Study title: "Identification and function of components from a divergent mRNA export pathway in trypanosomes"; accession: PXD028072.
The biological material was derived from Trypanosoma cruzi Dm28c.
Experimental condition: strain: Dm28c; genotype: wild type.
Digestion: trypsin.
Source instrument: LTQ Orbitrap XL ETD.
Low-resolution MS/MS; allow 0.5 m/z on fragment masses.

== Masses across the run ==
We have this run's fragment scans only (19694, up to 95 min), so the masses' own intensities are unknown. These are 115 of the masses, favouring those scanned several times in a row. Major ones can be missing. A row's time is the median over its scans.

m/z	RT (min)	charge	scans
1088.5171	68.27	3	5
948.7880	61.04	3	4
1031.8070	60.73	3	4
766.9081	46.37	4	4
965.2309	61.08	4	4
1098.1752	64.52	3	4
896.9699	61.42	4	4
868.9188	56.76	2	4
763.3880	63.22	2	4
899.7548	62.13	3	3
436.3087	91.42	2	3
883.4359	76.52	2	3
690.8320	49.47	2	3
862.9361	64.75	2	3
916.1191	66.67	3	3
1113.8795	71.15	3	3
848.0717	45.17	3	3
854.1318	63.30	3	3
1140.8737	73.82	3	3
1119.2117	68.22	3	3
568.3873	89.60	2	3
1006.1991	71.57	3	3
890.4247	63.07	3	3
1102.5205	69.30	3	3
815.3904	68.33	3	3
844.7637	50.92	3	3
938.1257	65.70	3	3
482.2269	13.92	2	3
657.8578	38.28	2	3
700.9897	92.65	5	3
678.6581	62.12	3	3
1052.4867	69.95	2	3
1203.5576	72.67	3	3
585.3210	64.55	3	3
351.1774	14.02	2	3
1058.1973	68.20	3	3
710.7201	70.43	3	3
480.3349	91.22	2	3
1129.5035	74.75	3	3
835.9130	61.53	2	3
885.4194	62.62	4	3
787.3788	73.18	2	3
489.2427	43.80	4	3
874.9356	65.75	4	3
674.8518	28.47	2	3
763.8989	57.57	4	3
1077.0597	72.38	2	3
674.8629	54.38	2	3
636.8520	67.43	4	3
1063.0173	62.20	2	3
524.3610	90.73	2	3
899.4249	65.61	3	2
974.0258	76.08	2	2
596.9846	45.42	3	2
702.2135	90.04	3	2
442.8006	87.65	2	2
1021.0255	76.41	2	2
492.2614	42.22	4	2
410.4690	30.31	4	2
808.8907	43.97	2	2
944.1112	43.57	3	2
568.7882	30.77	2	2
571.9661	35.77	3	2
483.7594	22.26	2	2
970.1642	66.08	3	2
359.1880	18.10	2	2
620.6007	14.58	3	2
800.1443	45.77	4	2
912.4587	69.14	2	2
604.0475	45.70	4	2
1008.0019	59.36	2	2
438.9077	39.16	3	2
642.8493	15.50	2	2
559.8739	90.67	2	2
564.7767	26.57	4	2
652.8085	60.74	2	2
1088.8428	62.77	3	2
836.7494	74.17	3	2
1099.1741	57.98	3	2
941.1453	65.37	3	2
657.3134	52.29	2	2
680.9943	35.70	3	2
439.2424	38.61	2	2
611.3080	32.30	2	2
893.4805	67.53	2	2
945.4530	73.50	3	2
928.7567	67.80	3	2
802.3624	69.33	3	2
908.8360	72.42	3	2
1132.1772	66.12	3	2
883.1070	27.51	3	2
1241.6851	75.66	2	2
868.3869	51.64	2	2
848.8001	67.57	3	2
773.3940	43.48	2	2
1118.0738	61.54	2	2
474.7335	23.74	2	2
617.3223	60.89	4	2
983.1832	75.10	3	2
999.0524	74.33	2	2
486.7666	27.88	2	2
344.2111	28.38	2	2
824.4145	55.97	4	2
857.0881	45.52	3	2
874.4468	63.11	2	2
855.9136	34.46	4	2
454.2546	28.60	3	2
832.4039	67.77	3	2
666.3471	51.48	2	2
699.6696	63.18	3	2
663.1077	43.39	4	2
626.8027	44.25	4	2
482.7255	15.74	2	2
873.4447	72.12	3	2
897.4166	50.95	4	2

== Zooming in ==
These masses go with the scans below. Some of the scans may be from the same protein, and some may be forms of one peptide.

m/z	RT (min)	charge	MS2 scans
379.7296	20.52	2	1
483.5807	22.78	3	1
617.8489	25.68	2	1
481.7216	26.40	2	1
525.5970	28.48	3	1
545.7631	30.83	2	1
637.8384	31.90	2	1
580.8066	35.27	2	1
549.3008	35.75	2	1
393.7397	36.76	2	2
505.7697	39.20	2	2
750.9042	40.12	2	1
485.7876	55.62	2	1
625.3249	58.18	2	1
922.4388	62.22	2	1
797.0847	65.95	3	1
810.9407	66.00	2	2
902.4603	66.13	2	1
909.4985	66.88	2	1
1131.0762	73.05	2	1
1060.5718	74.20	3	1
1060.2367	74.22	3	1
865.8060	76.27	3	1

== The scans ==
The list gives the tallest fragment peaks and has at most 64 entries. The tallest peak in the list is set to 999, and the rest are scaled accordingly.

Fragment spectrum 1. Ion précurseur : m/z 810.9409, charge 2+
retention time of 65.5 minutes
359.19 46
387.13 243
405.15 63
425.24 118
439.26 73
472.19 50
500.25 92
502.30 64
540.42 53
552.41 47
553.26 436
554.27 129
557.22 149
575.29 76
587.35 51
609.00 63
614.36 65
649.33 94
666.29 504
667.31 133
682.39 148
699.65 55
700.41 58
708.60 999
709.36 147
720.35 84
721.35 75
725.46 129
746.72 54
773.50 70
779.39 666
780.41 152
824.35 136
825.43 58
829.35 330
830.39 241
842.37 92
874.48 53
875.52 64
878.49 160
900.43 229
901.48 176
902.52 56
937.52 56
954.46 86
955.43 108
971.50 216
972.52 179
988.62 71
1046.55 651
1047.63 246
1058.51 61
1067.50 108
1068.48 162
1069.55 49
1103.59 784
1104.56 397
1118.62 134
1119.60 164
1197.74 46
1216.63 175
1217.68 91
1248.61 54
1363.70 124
Fragment annotation:
425.24  y3 +SYR
553.26  y4 +Q
666.29  y5 +L
779.39  y6 +L
878.49  y7 +V
1046.55  y9 +PA
1103.59  y10 +G
552.41  y10++
1216.63  y11 +L
609.00  y11++
1363.70  y12 +F
682.39  y12++
405.15  b3 +EQF
575.29  b5 +LG
842.37  b8 +PAV
955.43  b9 +L
1068.48  b10 +L
649.33  y5-NH3
387.13  b3-H2O
500.25  b4-H2O
557.22  b5-H2O
824.35  b8-H2O
937.52  b9-H2O
554.27  y4 isotope
667.31  y5 isotope
780.41  y6 isotope
1047.63  y9 isotope
1069.55  b10 isotope
1104.56  y10 isotope
1217.68  y11 isotope
Interpretation: EQFLGPAVLLQSYR - near certain

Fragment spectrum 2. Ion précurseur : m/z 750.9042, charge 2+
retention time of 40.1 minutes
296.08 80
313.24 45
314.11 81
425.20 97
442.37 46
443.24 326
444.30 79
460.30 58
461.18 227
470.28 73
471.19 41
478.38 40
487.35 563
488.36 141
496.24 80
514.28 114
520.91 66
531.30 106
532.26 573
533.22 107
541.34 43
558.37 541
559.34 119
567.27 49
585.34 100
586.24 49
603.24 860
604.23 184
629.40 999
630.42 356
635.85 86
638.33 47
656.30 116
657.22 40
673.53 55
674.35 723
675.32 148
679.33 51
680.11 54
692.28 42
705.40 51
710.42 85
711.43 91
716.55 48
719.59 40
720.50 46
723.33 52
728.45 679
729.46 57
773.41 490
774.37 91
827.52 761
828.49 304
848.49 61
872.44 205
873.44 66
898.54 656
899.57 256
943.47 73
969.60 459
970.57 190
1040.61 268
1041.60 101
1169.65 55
Fragment annotation:
487.35  y4
558.37  y5 +A
629.40  y6 +A
728.45  y7 +V
827.52  y8 +V
898.54  y9 +A
969.60  y10 +A
1040.61  y11 +A
520.91  y11++
1169.65  y12 +E
635.85  y13++ +T
679.33  y14++ +S
461.18  b4
532.26  b5 +A
603.24  b6 +A
674.35  b7 +A
773.41  b8 +V
872.44  b9 +V
943.47  b10 +A
470.28  y4-NH3
541.34  y5-NH3
710.42  y7-H2O
711.43  y7-NH3
314.11  b3-H2O
443.24  b4-H2O
514.28  b5-H2O
656.30  b7-H2O
585.34  b6-H2O or y12++
444.30  b4-H2O isotope
488.36  y4 isotope
533.22  b5 isotope
559.34  y5 isotope
604.23  b6 isotope
630.42  y6 isotope
657.22  b7-H2O isotope
675.32  b7 isotope
729.46  y7 isotope
774.37  b8 isotope
828.49  y8 isotope
873.44  b9 isotope
899.57  y9 isotope
970.57  y10 isotope
1041.60  y11 isotope
Interpretation: [Acetyl]-TSTEAAAVVAAPSKR - near certain

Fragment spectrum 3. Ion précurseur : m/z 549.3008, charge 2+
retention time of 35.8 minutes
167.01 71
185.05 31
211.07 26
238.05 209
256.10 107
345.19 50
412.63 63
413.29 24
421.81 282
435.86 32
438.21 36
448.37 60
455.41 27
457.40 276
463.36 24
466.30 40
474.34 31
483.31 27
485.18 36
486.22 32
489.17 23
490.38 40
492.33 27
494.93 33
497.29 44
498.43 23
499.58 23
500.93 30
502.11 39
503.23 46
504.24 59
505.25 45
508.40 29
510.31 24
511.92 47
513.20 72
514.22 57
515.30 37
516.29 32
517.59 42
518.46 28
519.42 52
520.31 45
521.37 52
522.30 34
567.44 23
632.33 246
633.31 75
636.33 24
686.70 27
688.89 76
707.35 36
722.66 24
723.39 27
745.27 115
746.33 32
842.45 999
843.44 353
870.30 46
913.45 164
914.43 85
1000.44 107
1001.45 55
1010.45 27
Fragment annotation:
345.19  y3 +VAR
474.34  y4 +E
632.33  y6 +TG
745.27  y7 +L
842.45  y8 +P
421.81  y8++
913.45  y9 +A
457.40  y9++
1000.44  y10 +S
185.05  b2 +PS
256.10  b3 +A
466.30  b5 +PL
513.20  y5-H2O
167.01  b2-H2O
238.05  b3-H2O
438.21  a5
633.31  y6 isotope
746.33  y7 isotope
843.44  y8 isotope
914.43  y9 isotope
1001.45  y10 isotope
Interpretation: PSAPLTGEVAR - near certain

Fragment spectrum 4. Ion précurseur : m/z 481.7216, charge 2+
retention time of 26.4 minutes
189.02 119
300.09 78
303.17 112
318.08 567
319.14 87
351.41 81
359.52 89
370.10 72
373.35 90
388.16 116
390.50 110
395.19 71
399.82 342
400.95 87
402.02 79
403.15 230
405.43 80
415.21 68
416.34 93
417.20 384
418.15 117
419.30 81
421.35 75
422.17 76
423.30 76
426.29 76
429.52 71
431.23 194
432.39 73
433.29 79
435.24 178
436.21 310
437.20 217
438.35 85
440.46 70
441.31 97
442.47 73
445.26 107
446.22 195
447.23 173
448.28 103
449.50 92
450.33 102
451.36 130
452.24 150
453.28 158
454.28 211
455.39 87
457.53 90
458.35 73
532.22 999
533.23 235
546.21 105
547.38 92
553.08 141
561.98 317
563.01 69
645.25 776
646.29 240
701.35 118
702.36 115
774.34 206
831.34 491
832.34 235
Fragment annotation:
303.17  y2 +QR
417.20  y3 +N
532.22  y4 +D
645.25  y5 +I
774.34  y6 +E
831.34  y7 +G
416.34  y7++
189.02  b2 +MG
318.08  b3 +E
431.23  b4 +I
546.21  b5 +D
300.09  b3-H2O
418.15  y3 isotope
432.39  b4 isotope
533.23  y4 isotope
646.29  y5 isotope
832.34  y7 isotope
Interpretation: MGEIDNQR - near certain

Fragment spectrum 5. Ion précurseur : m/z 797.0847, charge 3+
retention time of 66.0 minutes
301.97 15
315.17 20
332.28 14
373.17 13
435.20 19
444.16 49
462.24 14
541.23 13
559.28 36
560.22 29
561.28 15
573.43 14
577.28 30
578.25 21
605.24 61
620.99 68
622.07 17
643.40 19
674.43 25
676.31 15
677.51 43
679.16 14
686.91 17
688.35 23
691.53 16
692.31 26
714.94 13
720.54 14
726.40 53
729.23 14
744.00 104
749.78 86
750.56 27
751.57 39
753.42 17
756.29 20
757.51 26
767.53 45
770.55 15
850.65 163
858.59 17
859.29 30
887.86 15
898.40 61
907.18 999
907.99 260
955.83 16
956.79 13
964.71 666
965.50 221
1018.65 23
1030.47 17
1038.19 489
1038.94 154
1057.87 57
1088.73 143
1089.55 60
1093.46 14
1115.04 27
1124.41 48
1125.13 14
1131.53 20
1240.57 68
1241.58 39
Fragment annotation:
1240.57  y12
620.99  y12++
677.51  y13++ +L
907.18  y17++
605.24  y17+++
964.71  y18++ +D
1038.19  y19++ +F
1088.73  y20++ +T
1124.41  y21++ +A
749.78  y21+++
577.28  b6
688.35  b13++
1115.04  y21-H2O++
559.28  b6-H2O
1131.53  b11-H2O
1241.58  y12 isotope
Interpretation: AAATFDPTNFLPEGAVLLNDGKK - near certain

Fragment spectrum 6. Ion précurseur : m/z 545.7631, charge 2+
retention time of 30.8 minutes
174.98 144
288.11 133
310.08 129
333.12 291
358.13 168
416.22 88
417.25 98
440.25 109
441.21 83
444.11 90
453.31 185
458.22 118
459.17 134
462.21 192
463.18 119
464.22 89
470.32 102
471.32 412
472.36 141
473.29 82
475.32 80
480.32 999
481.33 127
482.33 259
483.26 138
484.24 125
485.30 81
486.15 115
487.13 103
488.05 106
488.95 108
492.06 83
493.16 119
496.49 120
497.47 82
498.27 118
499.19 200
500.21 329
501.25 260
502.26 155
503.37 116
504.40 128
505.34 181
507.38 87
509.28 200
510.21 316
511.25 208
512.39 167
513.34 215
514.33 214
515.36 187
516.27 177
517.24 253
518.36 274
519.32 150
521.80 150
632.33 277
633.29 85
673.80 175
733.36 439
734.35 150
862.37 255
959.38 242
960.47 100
Fragment annotation:
174.98  y1 +R
333.12  y3 +GT
462.21  y4 +E
632.33  y6 +VA
733.36  y7 +T
862.37  y8 +E
959.38  y9 +P
480.32  y9++
358.13  b3 +MPE
459.17  b4 +T
471.32  y9-H2O++
633.29  y6 isotope
734.35  y7 isotope
960.47  y9 isotope
Interpretation: MPETVAEGTR - near certain

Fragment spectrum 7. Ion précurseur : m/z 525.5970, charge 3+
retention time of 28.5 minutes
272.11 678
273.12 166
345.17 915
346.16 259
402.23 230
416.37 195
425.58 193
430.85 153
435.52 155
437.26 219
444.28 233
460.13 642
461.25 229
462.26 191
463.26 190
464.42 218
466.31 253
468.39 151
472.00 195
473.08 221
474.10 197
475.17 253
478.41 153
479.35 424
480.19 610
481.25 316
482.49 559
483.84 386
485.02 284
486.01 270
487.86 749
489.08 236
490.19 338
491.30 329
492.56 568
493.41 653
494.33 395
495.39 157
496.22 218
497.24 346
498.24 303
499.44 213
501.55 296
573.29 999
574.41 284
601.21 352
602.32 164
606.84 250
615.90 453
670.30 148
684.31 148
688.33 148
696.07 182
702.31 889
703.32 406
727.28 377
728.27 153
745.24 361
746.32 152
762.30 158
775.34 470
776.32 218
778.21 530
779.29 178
Fragment annotation:
345.17  y3 +GLR
460.13  y4 +D
573.29  y5 +L
702.31  y6 +E
444.28  y8++ +GK
487.86  y9++ +S
601.21  b5
688.33  b6 +S
745.24  b7 +G
437.26  b8++ +K
615.90  b11++ +ELD
684.31  y6-H2O
461.25  y4 isotope
574.41  y5 isotope
602.32  b5 isotope
703.32  y6 isotope
746.32  b7 isotope
Interpretation: EGREESGKELDGLR - near certain

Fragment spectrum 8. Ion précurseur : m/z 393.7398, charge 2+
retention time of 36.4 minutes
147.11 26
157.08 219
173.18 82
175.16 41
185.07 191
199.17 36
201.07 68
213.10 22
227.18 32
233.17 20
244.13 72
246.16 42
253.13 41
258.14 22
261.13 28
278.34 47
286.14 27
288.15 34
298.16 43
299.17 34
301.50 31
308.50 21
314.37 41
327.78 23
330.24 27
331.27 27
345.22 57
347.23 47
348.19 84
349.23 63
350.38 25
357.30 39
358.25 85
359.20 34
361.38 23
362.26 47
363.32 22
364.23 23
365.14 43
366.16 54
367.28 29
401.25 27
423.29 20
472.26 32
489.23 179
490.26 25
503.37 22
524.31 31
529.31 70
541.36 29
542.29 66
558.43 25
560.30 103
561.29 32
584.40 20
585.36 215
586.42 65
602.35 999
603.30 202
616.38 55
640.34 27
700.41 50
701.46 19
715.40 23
Fragment annotation:
147.11  y1 +K
246.16  y2 +V
489.23  y4 +NE
602.35  y5 +L
715.40  y6 +L
185.07  b2 +AL
298.16  b3 +L
541.36  b5 +NE
640.34  b6 +V
584.40  y5-H2O
585.36  y5-NH3
524.31  b5-NH3
157.08  a2
358.25  y6++ or y3-NH3
490.26  y4 isotope
586.42  y5-NH3 isotope
603.30  y5 isotope
Interpretation: ALLNEVK - likely

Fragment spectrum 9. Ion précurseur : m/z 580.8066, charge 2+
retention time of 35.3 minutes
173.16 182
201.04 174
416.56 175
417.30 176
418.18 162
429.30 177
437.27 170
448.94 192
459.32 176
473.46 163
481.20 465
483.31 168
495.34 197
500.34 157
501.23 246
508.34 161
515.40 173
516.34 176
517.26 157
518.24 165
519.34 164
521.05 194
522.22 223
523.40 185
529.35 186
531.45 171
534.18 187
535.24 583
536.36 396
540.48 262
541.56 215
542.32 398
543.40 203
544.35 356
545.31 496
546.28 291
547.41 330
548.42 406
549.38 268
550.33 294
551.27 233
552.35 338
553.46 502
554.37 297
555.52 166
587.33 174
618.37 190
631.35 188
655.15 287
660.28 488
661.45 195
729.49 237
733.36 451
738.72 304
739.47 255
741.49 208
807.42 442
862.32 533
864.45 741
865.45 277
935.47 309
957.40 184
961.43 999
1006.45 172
Fragment annotation:
660.28  y6
807.42  y7 +F
864.45  y8 +G
935.47  y9 +A
1006.45  y10 +A
552.35  y11++ +P
501.23  b6
957.40  b10
483.31  b6-H2O
661.45  y6 isotope
865.45  y8 isotope
Interpretation: GPAAGFTQQVGK - near certain

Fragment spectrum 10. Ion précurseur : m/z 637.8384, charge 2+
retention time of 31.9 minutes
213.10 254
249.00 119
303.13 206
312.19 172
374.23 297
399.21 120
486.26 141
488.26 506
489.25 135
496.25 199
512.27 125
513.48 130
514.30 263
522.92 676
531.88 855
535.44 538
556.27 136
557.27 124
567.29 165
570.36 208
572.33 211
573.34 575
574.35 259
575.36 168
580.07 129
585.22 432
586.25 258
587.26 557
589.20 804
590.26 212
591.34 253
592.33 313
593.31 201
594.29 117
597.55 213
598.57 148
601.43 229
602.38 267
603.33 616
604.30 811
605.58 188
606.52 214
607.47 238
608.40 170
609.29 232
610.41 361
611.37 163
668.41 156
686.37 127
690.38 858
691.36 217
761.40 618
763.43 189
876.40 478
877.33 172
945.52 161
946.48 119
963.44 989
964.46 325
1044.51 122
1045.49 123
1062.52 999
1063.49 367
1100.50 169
Fragment annotation:
303.13  y2 +QR
374.23  y3 +A
488.26  y4 +N
589.20  y5 +T
690.38  y6 +T
761.40  y7 +A
876.40  y8 +D
963.44  y9 +S
1062.52  y10 +V
531.88  y10++
213.10  b2 +IV
312.19  b3 +V
399.21  b4 +S
514.30  b5 +D
585.22  b6 +A
686.37  b7 +T
1100.50  b11
1044.51  y10-H2O
1045.49  y10-NH3
496.25  b5-H2O
567.29  b6-H2O
668.41  b7-H2O
486.26  a5
572.33  y5-NH3 or y11-H2O++
489.25  y4 isotope
590.26  y5 isotope
691.36  y6 isotope
877.33  y8 isotope
964.46  y9 isotope
1063.49  y10 isotope
Interpretation: IVVSDATTNAQR - near certain

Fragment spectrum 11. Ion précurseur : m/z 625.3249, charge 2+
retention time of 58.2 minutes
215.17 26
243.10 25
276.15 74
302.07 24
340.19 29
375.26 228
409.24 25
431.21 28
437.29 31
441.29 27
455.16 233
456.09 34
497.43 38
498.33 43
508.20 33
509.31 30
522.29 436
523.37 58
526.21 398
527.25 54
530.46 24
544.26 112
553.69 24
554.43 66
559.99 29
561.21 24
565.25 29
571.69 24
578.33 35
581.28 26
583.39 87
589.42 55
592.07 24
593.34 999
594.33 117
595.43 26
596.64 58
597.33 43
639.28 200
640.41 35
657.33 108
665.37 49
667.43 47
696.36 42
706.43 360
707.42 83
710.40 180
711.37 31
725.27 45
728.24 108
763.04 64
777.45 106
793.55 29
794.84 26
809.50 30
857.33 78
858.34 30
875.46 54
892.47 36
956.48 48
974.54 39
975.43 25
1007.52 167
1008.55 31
Fragment annotation:
276.15  y2 +TR
375.26  y3 +V
522.29  y4 +F
593.34  y5 +A
706.43  y6 +I
777.45  y7 +A
892.47  y8 +D
1007.52  y9 +D
243.10  b2 +EI
544.26  b5 +DDA
657.33  b6 +I
728.24  b7 +A
974.54  b9 +FV
340.19  b3-H2O
455.16  b4-H2O
526.21  b5-H2O
639.28  b6-H2O
710.40  b7-H2O
857.33  b8-H2O
956.48  b9-H2O
215.17  a2
456.09  b4-H2O isotope
523.37  y4 isotope
527.25  b5-H2O isotope
594.33  y5 isotope
640.41  b6-H2O isotope
707.42  y6 isotope
711.37  b7-H2O isotope
858.34  b8-H2O isotope
975.43  b9 isotope
1008.55  y9 isotope
Interpretation: EIDDAIAFVTR - near certain

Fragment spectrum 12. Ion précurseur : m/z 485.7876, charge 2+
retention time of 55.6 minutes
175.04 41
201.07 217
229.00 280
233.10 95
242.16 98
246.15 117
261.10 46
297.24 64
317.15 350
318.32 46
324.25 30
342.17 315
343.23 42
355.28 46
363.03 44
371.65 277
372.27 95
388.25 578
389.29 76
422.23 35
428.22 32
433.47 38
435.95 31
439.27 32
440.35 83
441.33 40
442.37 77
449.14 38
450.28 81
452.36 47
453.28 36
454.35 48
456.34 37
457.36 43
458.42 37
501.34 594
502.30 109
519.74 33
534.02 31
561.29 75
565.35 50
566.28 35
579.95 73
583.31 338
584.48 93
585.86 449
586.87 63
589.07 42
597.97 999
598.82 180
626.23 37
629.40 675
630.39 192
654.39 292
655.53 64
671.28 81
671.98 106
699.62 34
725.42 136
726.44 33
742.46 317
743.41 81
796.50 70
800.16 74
Fragment annotation:
175.04  y1 +R
246.15  y2 +A
317.15  y3 +A
388.25  y4 +A
501.34  y5 +L
629.40  y6 +Q
742.46  y7 +L
371.65  y7++
229.00  b2 +DL
342.17  b3 +L
583.31  b5 +QL
654.39  b6 +A
725.42  b7 +A
796.50  b8 +A
324.25  b3-H2O
565.35  b5-H2O
201.07  a2
389.29  y4 isotope
502.30  y5 isotope
584.48  b5 isotope
630.39  y6 isotope
655.53  b6 isotope
726.44  b7 isotope
743.41  y7 isotope
Interpretation: DLLQLAAAR - near certain

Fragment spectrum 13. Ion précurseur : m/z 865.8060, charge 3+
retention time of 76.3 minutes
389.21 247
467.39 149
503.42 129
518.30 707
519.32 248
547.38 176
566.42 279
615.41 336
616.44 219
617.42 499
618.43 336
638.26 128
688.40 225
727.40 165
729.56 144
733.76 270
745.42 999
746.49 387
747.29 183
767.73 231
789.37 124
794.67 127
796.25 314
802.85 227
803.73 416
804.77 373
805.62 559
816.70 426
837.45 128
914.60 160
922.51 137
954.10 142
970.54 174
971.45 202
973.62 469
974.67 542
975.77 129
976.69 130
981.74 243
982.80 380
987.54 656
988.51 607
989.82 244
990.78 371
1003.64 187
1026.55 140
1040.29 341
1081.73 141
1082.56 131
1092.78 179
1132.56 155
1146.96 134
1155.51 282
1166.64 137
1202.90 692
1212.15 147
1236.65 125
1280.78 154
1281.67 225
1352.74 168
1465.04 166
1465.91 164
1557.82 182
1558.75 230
Fragment annotation:
518.30  y4
617.42  y5 +V
688.40  y6 +A
745.42  y7 +G
973.62  y9 +ID
566.42  y11++ +SA
615.41  b5
729.56  b6 +N
987.54  b8 +EE
1280.78  b11 +PPV
727.40  y7-H2O
1026.55  y10-H2O
970.54  b8-NH3
389.21  b3 or y3
519.32  y4 isotope
746.49  y7 isotope
Interpretation: LFQLINEEPPVALSAIDGAVETIR - very likely

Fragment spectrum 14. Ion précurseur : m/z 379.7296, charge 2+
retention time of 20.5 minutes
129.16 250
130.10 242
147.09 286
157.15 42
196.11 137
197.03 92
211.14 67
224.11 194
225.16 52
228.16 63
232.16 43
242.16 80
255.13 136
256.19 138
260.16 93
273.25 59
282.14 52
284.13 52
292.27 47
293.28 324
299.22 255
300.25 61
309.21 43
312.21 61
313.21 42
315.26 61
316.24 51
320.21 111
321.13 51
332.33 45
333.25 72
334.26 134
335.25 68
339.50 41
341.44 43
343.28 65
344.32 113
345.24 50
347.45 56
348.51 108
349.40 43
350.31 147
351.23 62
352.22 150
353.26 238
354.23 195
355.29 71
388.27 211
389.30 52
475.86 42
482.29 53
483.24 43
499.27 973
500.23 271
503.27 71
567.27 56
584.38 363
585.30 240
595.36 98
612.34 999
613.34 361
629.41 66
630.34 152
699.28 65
Fragment annotation:
147.09  y1 +K
260.16  y2 +L
503.27  y5 +GGE
256.19  b2 +RV
499.27  b5 +GGE
612.34  b6 +L
242.16  y2-H2O
352.22  b4-H2O
353.26  b4-NH3
482.29  b5-NH3
595.36  b6-NH3
228.16  a2
129.16  a1 or y1-H2O
500.23  b5 isotope
613.34  b6 isotope
Interpretation: RVGGELK - likely

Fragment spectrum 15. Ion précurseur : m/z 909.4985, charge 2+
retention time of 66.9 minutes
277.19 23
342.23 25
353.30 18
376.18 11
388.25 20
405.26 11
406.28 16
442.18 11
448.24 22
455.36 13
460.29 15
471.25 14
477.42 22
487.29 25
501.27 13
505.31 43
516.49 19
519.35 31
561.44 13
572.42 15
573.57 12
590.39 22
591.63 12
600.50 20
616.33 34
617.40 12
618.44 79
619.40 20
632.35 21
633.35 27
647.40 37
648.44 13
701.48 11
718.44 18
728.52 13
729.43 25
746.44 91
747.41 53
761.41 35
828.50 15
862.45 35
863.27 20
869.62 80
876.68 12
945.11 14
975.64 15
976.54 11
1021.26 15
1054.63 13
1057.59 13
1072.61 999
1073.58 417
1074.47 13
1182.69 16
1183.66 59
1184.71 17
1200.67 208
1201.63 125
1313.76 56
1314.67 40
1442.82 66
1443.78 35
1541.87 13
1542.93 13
Fragment annotation:
448.24  y4
632.35  y6 +AI
761.41  y7 +E
862.45  y8 +T
1072.61  y10 +PL
1200.67  y11 +Q
1313.76  y12 +L
1442.82  y13 +E
277.19  b2 +YL
505.31  b4 +VE
618.44  b5 +L
746.44  b6 +Q
1057.59  b9 +PLT
1183.66  y11-NH3
487.29  b4-H2O
729.43  b6-NH3
477.42  a4
590.39  a5
619.40  b5 isotope
747.41  b6 isotope
863.27  y8 isotope
1073.58  y10 isotope
1184.71  y11-NH3 isotope
1201.63  y11 isotope
1314.67  y12 isotope
1443.78  y13 isotope
Interpretation: YLVELQPLTEAITEAK - near certain

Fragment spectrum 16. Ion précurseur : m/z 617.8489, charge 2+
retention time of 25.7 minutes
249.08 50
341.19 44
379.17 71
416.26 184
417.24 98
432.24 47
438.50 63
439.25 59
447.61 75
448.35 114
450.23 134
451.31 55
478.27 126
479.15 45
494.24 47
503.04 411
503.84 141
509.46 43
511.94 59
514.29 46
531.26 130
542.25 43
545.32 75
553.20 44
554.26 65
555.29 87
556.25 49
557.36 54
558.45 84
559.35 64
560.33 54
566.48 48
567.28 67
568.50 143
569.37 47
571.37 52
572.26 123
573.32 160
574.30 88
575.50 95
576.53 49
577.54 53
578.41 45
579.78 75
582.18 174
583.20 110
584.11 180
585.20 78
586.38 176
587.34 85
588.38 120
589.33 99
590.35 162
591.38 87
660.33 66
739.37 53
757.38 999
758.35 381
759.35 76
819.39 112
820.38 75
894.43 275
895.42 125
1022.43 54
Fragment annotation:
416.26  y3 +KIR
531.26  y4 +D
660.33  y5 +E
757.38  y6 +P
379.17  y6++
894.43  y7 +H
1022.43  y8 +Q
568.50  y9++ +L
341.19  b3 +VLQ
478.27  b4 +H
819.39  b7 +PED
514.29  y4-NH3
739.37  y6-H2O
503.04  y8-H2O++
557.36  b5-H2O
450.23  a4
479.15  b4 isotope
758.35  y6 isotope
820.38  b7 isotope
895.42  y7 isotope
Interpretation: VLQHPEDKIR - near certain

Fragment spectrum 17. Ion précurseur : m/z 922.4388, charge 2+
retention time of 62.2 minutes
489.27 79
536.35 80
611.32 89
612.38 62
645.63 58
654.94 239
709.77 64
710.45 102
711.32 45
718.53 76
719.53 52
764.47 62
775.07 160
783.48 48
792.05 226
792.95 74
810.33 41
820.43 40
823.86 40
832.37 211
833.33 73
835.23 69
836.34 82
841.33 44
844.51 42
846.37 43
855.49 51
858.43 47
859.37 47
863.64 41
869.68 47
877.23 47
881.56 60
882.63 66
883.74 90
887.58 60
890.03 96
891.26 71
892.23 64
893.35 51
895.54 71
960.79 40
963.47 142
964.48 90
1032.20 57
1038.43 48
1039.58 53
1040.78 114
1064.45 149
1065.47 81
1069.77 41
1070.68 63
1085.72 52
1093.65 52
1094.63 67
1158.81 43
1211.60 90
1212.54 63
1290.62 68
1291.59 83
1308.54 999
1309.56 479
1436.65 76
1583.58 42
Fragment annotation:
489.27  y5
832.37  y8 +NND
963.47  y9 +M
1064.45  y10 +T
1211.60  y11 +F
1308.54  y12 +P
654.94  y12++
1436.65  y13 +Q
536.35  b4
881.56  b7 +PFT
1290.62  y12-H2O
1291.59  y12-NH3
833.33  y8 isotope
964.48  y9 isotope
1065.47  y10 isotope
1309.56  y12 isotope
Interpretation: FIFQPFTMNNDGSTPK - near certain

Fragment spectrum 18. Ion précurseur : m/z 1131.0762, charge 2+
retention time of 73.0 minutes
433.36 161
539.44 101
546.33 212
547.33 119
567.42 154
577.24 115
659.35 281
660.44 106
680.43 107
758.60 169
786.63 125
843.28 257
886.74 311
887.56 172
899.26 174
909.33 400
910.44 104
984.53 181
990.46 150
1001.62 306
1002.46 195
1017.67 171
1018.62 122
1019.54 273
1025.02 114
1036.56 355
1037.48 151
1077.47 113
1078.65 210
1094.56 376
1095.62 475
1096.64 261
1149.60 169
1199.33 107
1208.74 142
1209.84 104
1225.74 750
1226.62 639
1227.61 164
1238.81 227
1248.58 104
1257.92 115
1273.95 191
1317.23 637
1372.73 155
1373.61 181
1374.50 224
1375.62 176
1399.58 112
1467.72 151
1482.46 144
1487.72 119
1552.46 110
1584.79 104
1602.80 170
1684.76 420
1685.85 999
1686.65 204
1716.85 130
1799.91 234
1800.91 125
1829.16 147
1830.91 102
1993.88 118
Fragment annotation:
433.36  y4
546.33  y5 +L
659.35  y6 +L
758.60  y7 +V
886.74  y9 +GA
1225.74  y12 +LPE
1372.73  y13 +F
1684.76  y16 +PTN
843.28  y16++
1799.91  y17 +D
1095.62  y21++
577.24  b6
1036.56  b10
1149.60  b11 +L
1602.80  b16
1829.16  b18 +LL
1208.74  y12-NH3
1019.54  b10-NH3
1584.79  b16-H2O
660.44  y6 isotope
887.56  y9 isotope
1037.48  b10 isotope
1209.84  y12-NH3 isotope
1226.62  y12 isotope
1800.91  y17 isotope
Interpretation: AAATFDPTNFLPEGAVLLNDGK - near certain

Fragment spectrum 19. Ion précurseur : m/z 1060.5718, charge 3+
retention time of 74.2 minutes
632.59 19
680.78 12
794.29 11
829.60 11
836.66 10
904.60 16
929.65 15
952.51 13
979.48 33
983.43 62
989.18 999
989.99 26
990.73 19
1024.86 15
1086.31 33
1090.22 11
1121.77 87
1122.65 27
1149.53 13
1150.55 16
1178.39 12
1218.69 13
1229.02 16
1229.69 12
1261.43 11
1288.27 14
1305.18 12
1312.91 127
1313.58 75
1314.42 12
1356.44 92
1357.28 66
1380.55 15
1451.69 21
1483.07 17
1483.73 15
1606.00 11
Fragment annotation:
979.48  y19++
1086.31  y21++ +TI
1312.91  y26++
1356.44  y27++ +S
989.18  y30+++ +PGV
1121.77  y22++ or b24-H2O++
Interpretation: LTPGVSPATIATIVNEAALAAAVQGDDKVTER via the M+1 peak - very likely

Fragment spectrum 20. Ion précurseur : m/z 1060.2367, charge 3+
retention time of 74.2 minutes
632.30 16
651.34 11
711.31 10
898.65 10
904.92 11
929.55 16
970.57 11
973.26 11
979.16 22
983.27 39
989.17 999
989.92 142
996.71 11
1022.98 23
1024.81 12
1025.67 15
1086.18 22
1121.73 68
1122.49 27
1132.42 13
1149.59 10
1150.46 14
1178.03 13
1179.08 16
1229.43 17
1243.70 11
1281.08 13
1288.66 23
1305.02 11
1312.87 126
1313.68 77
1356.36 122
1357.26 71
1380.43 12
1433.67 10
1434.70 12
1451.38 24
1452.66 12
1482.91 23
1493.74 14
Fragment annotation:
1288.66  y12
979.16  y19++
1086.18  y21++ +TI
1312.87  y26++
1356.36  y27++ +S
1482.91  y30++ +PGV
989.17  y30+++
Interpretation: LTPGVSPATIATIVNEAALAAAVQGDDKVTER - very likely

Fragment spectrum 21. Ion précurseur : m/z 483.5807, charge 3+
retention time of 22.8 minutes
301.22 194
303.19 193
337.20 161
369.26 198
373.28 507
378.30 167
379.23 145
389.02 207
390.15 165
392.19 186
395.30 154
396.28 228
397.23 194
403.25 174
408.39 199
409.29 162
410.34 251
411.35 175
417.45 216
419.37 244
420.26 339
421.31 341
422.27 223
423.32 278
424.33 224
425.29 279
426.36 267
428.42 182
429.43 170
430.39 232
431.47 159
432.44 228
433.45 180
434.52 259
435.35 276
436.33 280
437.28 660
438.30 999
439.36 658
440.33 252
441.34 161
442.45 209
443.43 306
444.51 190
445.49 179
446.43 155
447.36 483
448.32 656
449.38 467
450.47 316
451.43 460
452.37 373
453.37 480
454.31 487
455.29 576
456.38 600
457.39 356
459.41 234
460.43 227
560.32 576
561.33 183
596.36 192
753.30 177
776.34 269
Fragment annotation:
303.19  y2 +KR
432.44  y3 +E
560.32  y5 +GA
776.34  b8
561.33  y5 isotope
Interpretation: RMETSGGGLGAEKR - very likely

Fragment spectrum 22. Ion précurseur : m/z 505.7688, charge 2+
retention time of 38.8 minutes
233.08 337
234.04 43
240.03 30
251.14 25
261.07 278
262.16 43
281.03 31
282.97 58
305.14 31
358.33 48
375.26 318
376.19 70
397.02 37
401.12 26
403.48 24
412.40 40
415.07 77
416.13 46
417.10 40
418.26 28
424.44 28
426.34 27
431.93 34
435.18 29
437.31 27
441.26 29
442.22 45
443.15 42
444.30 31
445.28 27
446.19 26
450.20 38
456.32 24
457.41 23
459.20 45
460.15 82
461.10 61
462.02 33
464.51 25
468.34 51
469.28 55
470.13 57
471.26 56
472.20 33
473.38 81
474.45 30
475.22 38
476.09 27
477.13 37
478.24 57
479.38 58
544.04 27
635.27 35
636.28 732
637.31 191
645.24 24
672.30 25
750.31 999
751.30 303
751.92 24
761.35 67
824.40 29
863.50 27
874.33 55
Fragment annotation:
305.14  y3 +ASK
636.28  y6 +PAY
750.31  y7 +N
863.50  y8 +L
261.07  b2 +FL
375.26  b3 +N
450.20  y4-H2O
233.08  a2
376.19  b3 isotope
637.31  y6 isotope
751.30  y7 isotope
Interpretation: FLNPAYASK - near certain

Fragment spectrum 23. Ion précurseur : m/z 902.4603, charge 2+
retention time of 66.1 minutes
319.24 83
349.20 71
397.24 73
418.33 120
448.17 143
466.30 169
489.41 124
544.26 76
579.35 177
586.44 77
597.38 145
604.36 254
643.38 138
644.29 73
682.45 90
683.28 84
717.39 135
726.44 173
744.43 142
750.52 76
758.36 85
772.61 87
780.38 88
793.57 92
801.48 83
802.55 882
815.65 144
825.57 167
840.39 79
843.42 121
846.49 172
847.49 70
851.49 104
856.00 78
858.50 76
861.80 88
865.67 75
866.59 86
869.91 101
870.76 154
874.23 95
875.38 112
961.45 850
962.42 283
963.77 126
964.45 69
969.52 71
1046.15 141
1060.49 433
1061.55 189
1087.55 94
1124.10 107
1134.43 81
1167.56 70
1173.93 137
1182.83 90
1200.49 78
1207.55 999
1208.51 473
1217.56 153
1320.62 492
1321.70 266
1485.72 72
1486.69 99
Fragment annotation:
319.24  y3 +GSR
418.33  y4 +V
489.41  y5 +A
604.36  y6 +D
717.39  y7 +I
846.49  y8 +E
961.45  y9 +D
1060.49  y10 +V
1207.55  y11 +F
1320.62  y12 +I
802.55  y15++ +PSV
597.38  b6
744.43  b7 +F
843.42  b8 +V
1087.55  b10 +DE
1200.49  b11 +I
1485.72  b14 +DAV
586.44  y6-H2O
793.57  y15-H2O++
466.30  b5-H2O
579.35  b6-H2O
726.44  b7-H2O
847.49  y8 isotope
962.42  y9 isotope
1061.55  y10 isotope
1208.51  y11 isotope
1321.70  y12 isotope
Interpretation: EAPSVIFVDEIDAVGSR - near certain

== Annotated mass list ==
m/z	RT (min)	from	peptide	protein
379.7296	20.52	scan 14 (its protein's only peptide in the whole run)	RVGGELK (uncertain)	A-kinase anchor protein 7-like phosphoesterase domain-containing protein (V5D6Q6), if the peptide is right (rests on one peptide)
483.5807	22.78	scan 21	RMETSGGGLGAEKR	Nuclear segregation protein (V5BS50)
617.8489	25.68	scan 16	VLQHPEDKIR	Nuclear segregation protein (V5BS50)
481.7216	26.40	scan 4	MGEIDNQR	Nuclear segregation protein (V5BS50)
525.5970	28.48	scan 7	EGREESGKELDGLR	Nuclear segregation protein (V5BS50)
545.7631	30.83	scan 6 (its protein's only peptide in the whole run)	MPETVAEGTR	Bifunctional dihydrofolate reductase-thymidylate synthase (Q27793) (rests on one peptide)
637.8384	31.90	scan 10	IVVSDATTNAQR	AAA+ ATPase domain-containing protein (V5B4C8)
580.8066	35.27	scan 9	GPAAGFTQQVGK	AAA+ ATPase domain-containing protein (V5B4C8)
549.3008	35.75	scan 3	PSAPLTGEVAR	Putative succinate dehydrogenase (A0A2V2WEI5)
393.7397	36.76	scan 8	ALLNEVK (uncertain)	Nuclear segregation protein (V5BS50), if the peptide is right
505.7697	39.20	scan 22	FLNPAYASK	Putative succinate dehydrogenase (A0A2V2WEI5)
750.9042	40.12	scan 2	[Acetyl]-TSTEAAAVVAAPSKR	Nuclear segregation protein (V5BS50)
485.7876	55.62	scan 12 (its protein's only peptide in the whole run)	DLLQLAAAR	CCR4-NOT transcription complex subunit 2 (V5BHU1) (rests on one peptide)
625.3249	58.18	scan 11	EIDDAIAFVTR	Nuclear segregation protein (V5BS50)
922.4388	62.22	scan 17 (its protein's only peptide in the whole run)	FIFQPFTMNNDGSTPK	Choline dehydrogenase (V5DIB3) (rests on one peptide)
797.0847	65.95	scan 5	AAATFDPTNFLPEGAVLLNDGKK	Nuclear segregation protein (V5BS50)
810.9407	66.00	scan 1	EQFLGPAVLLQSYR	Putative succinate dehydrogenase (A0A2V2WEI5)
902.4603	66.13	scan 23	EAPSVIFVDEIDAVGSR	AAA+ ATPase domain-containing protein (V5B4C8)
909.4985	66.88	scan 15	YLVELQPLTEAITEAK	Nuclear segregation protein (V5BS50)
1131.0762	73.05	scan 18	AAATFDPTNFLPEGAVLLNDGK	Nuclear segregation protein (V5BS50)
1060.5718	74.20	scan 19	LTPGVSPATIATIVNEAALAAAVQGDDKVTER via the M+1 peak	AAA+ ATPase domain-containing protein (V5B4C8)
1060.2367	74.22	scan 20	LTPGVSPATIATIVNEAALAAAVQGDDKVTER	AAA+ ATPase domain-containing protein (V5B4C8)
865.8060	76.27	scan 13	LFQLINEEPPVALSAIDGAVETIR	Nuclear segregation protein (V5BS50)

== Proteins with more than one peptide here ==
- Scans 1, 3 and 22: 3 peptides of Putative succinate dehydrogenase (C3747_112g101, A0A2V2WEI5). These scans cover residues 2-12, 102-115 and 154-162 of its 186 residues.
- Scans 2, 4, 5, 7, 11, 13, 15, 16, 18 and 21: 10 peptides of Nuclear segregation protein (TCDM_00418, V5BS50). These scans cover residues 2-16, 64-77, 80-87, 130-154, 168-183, 345-367 and 399-432 of its 502 residues. Scan 8 may belong here too.
- Scans 9, 10, 19, 20 and 23: 4 peptides of AAA+ ATPase domain-containing protein (TCDM_09872, V5B4C8). These scans cover residues 197-213, 293-304, 308-339 and 395-406 of its 576 residues.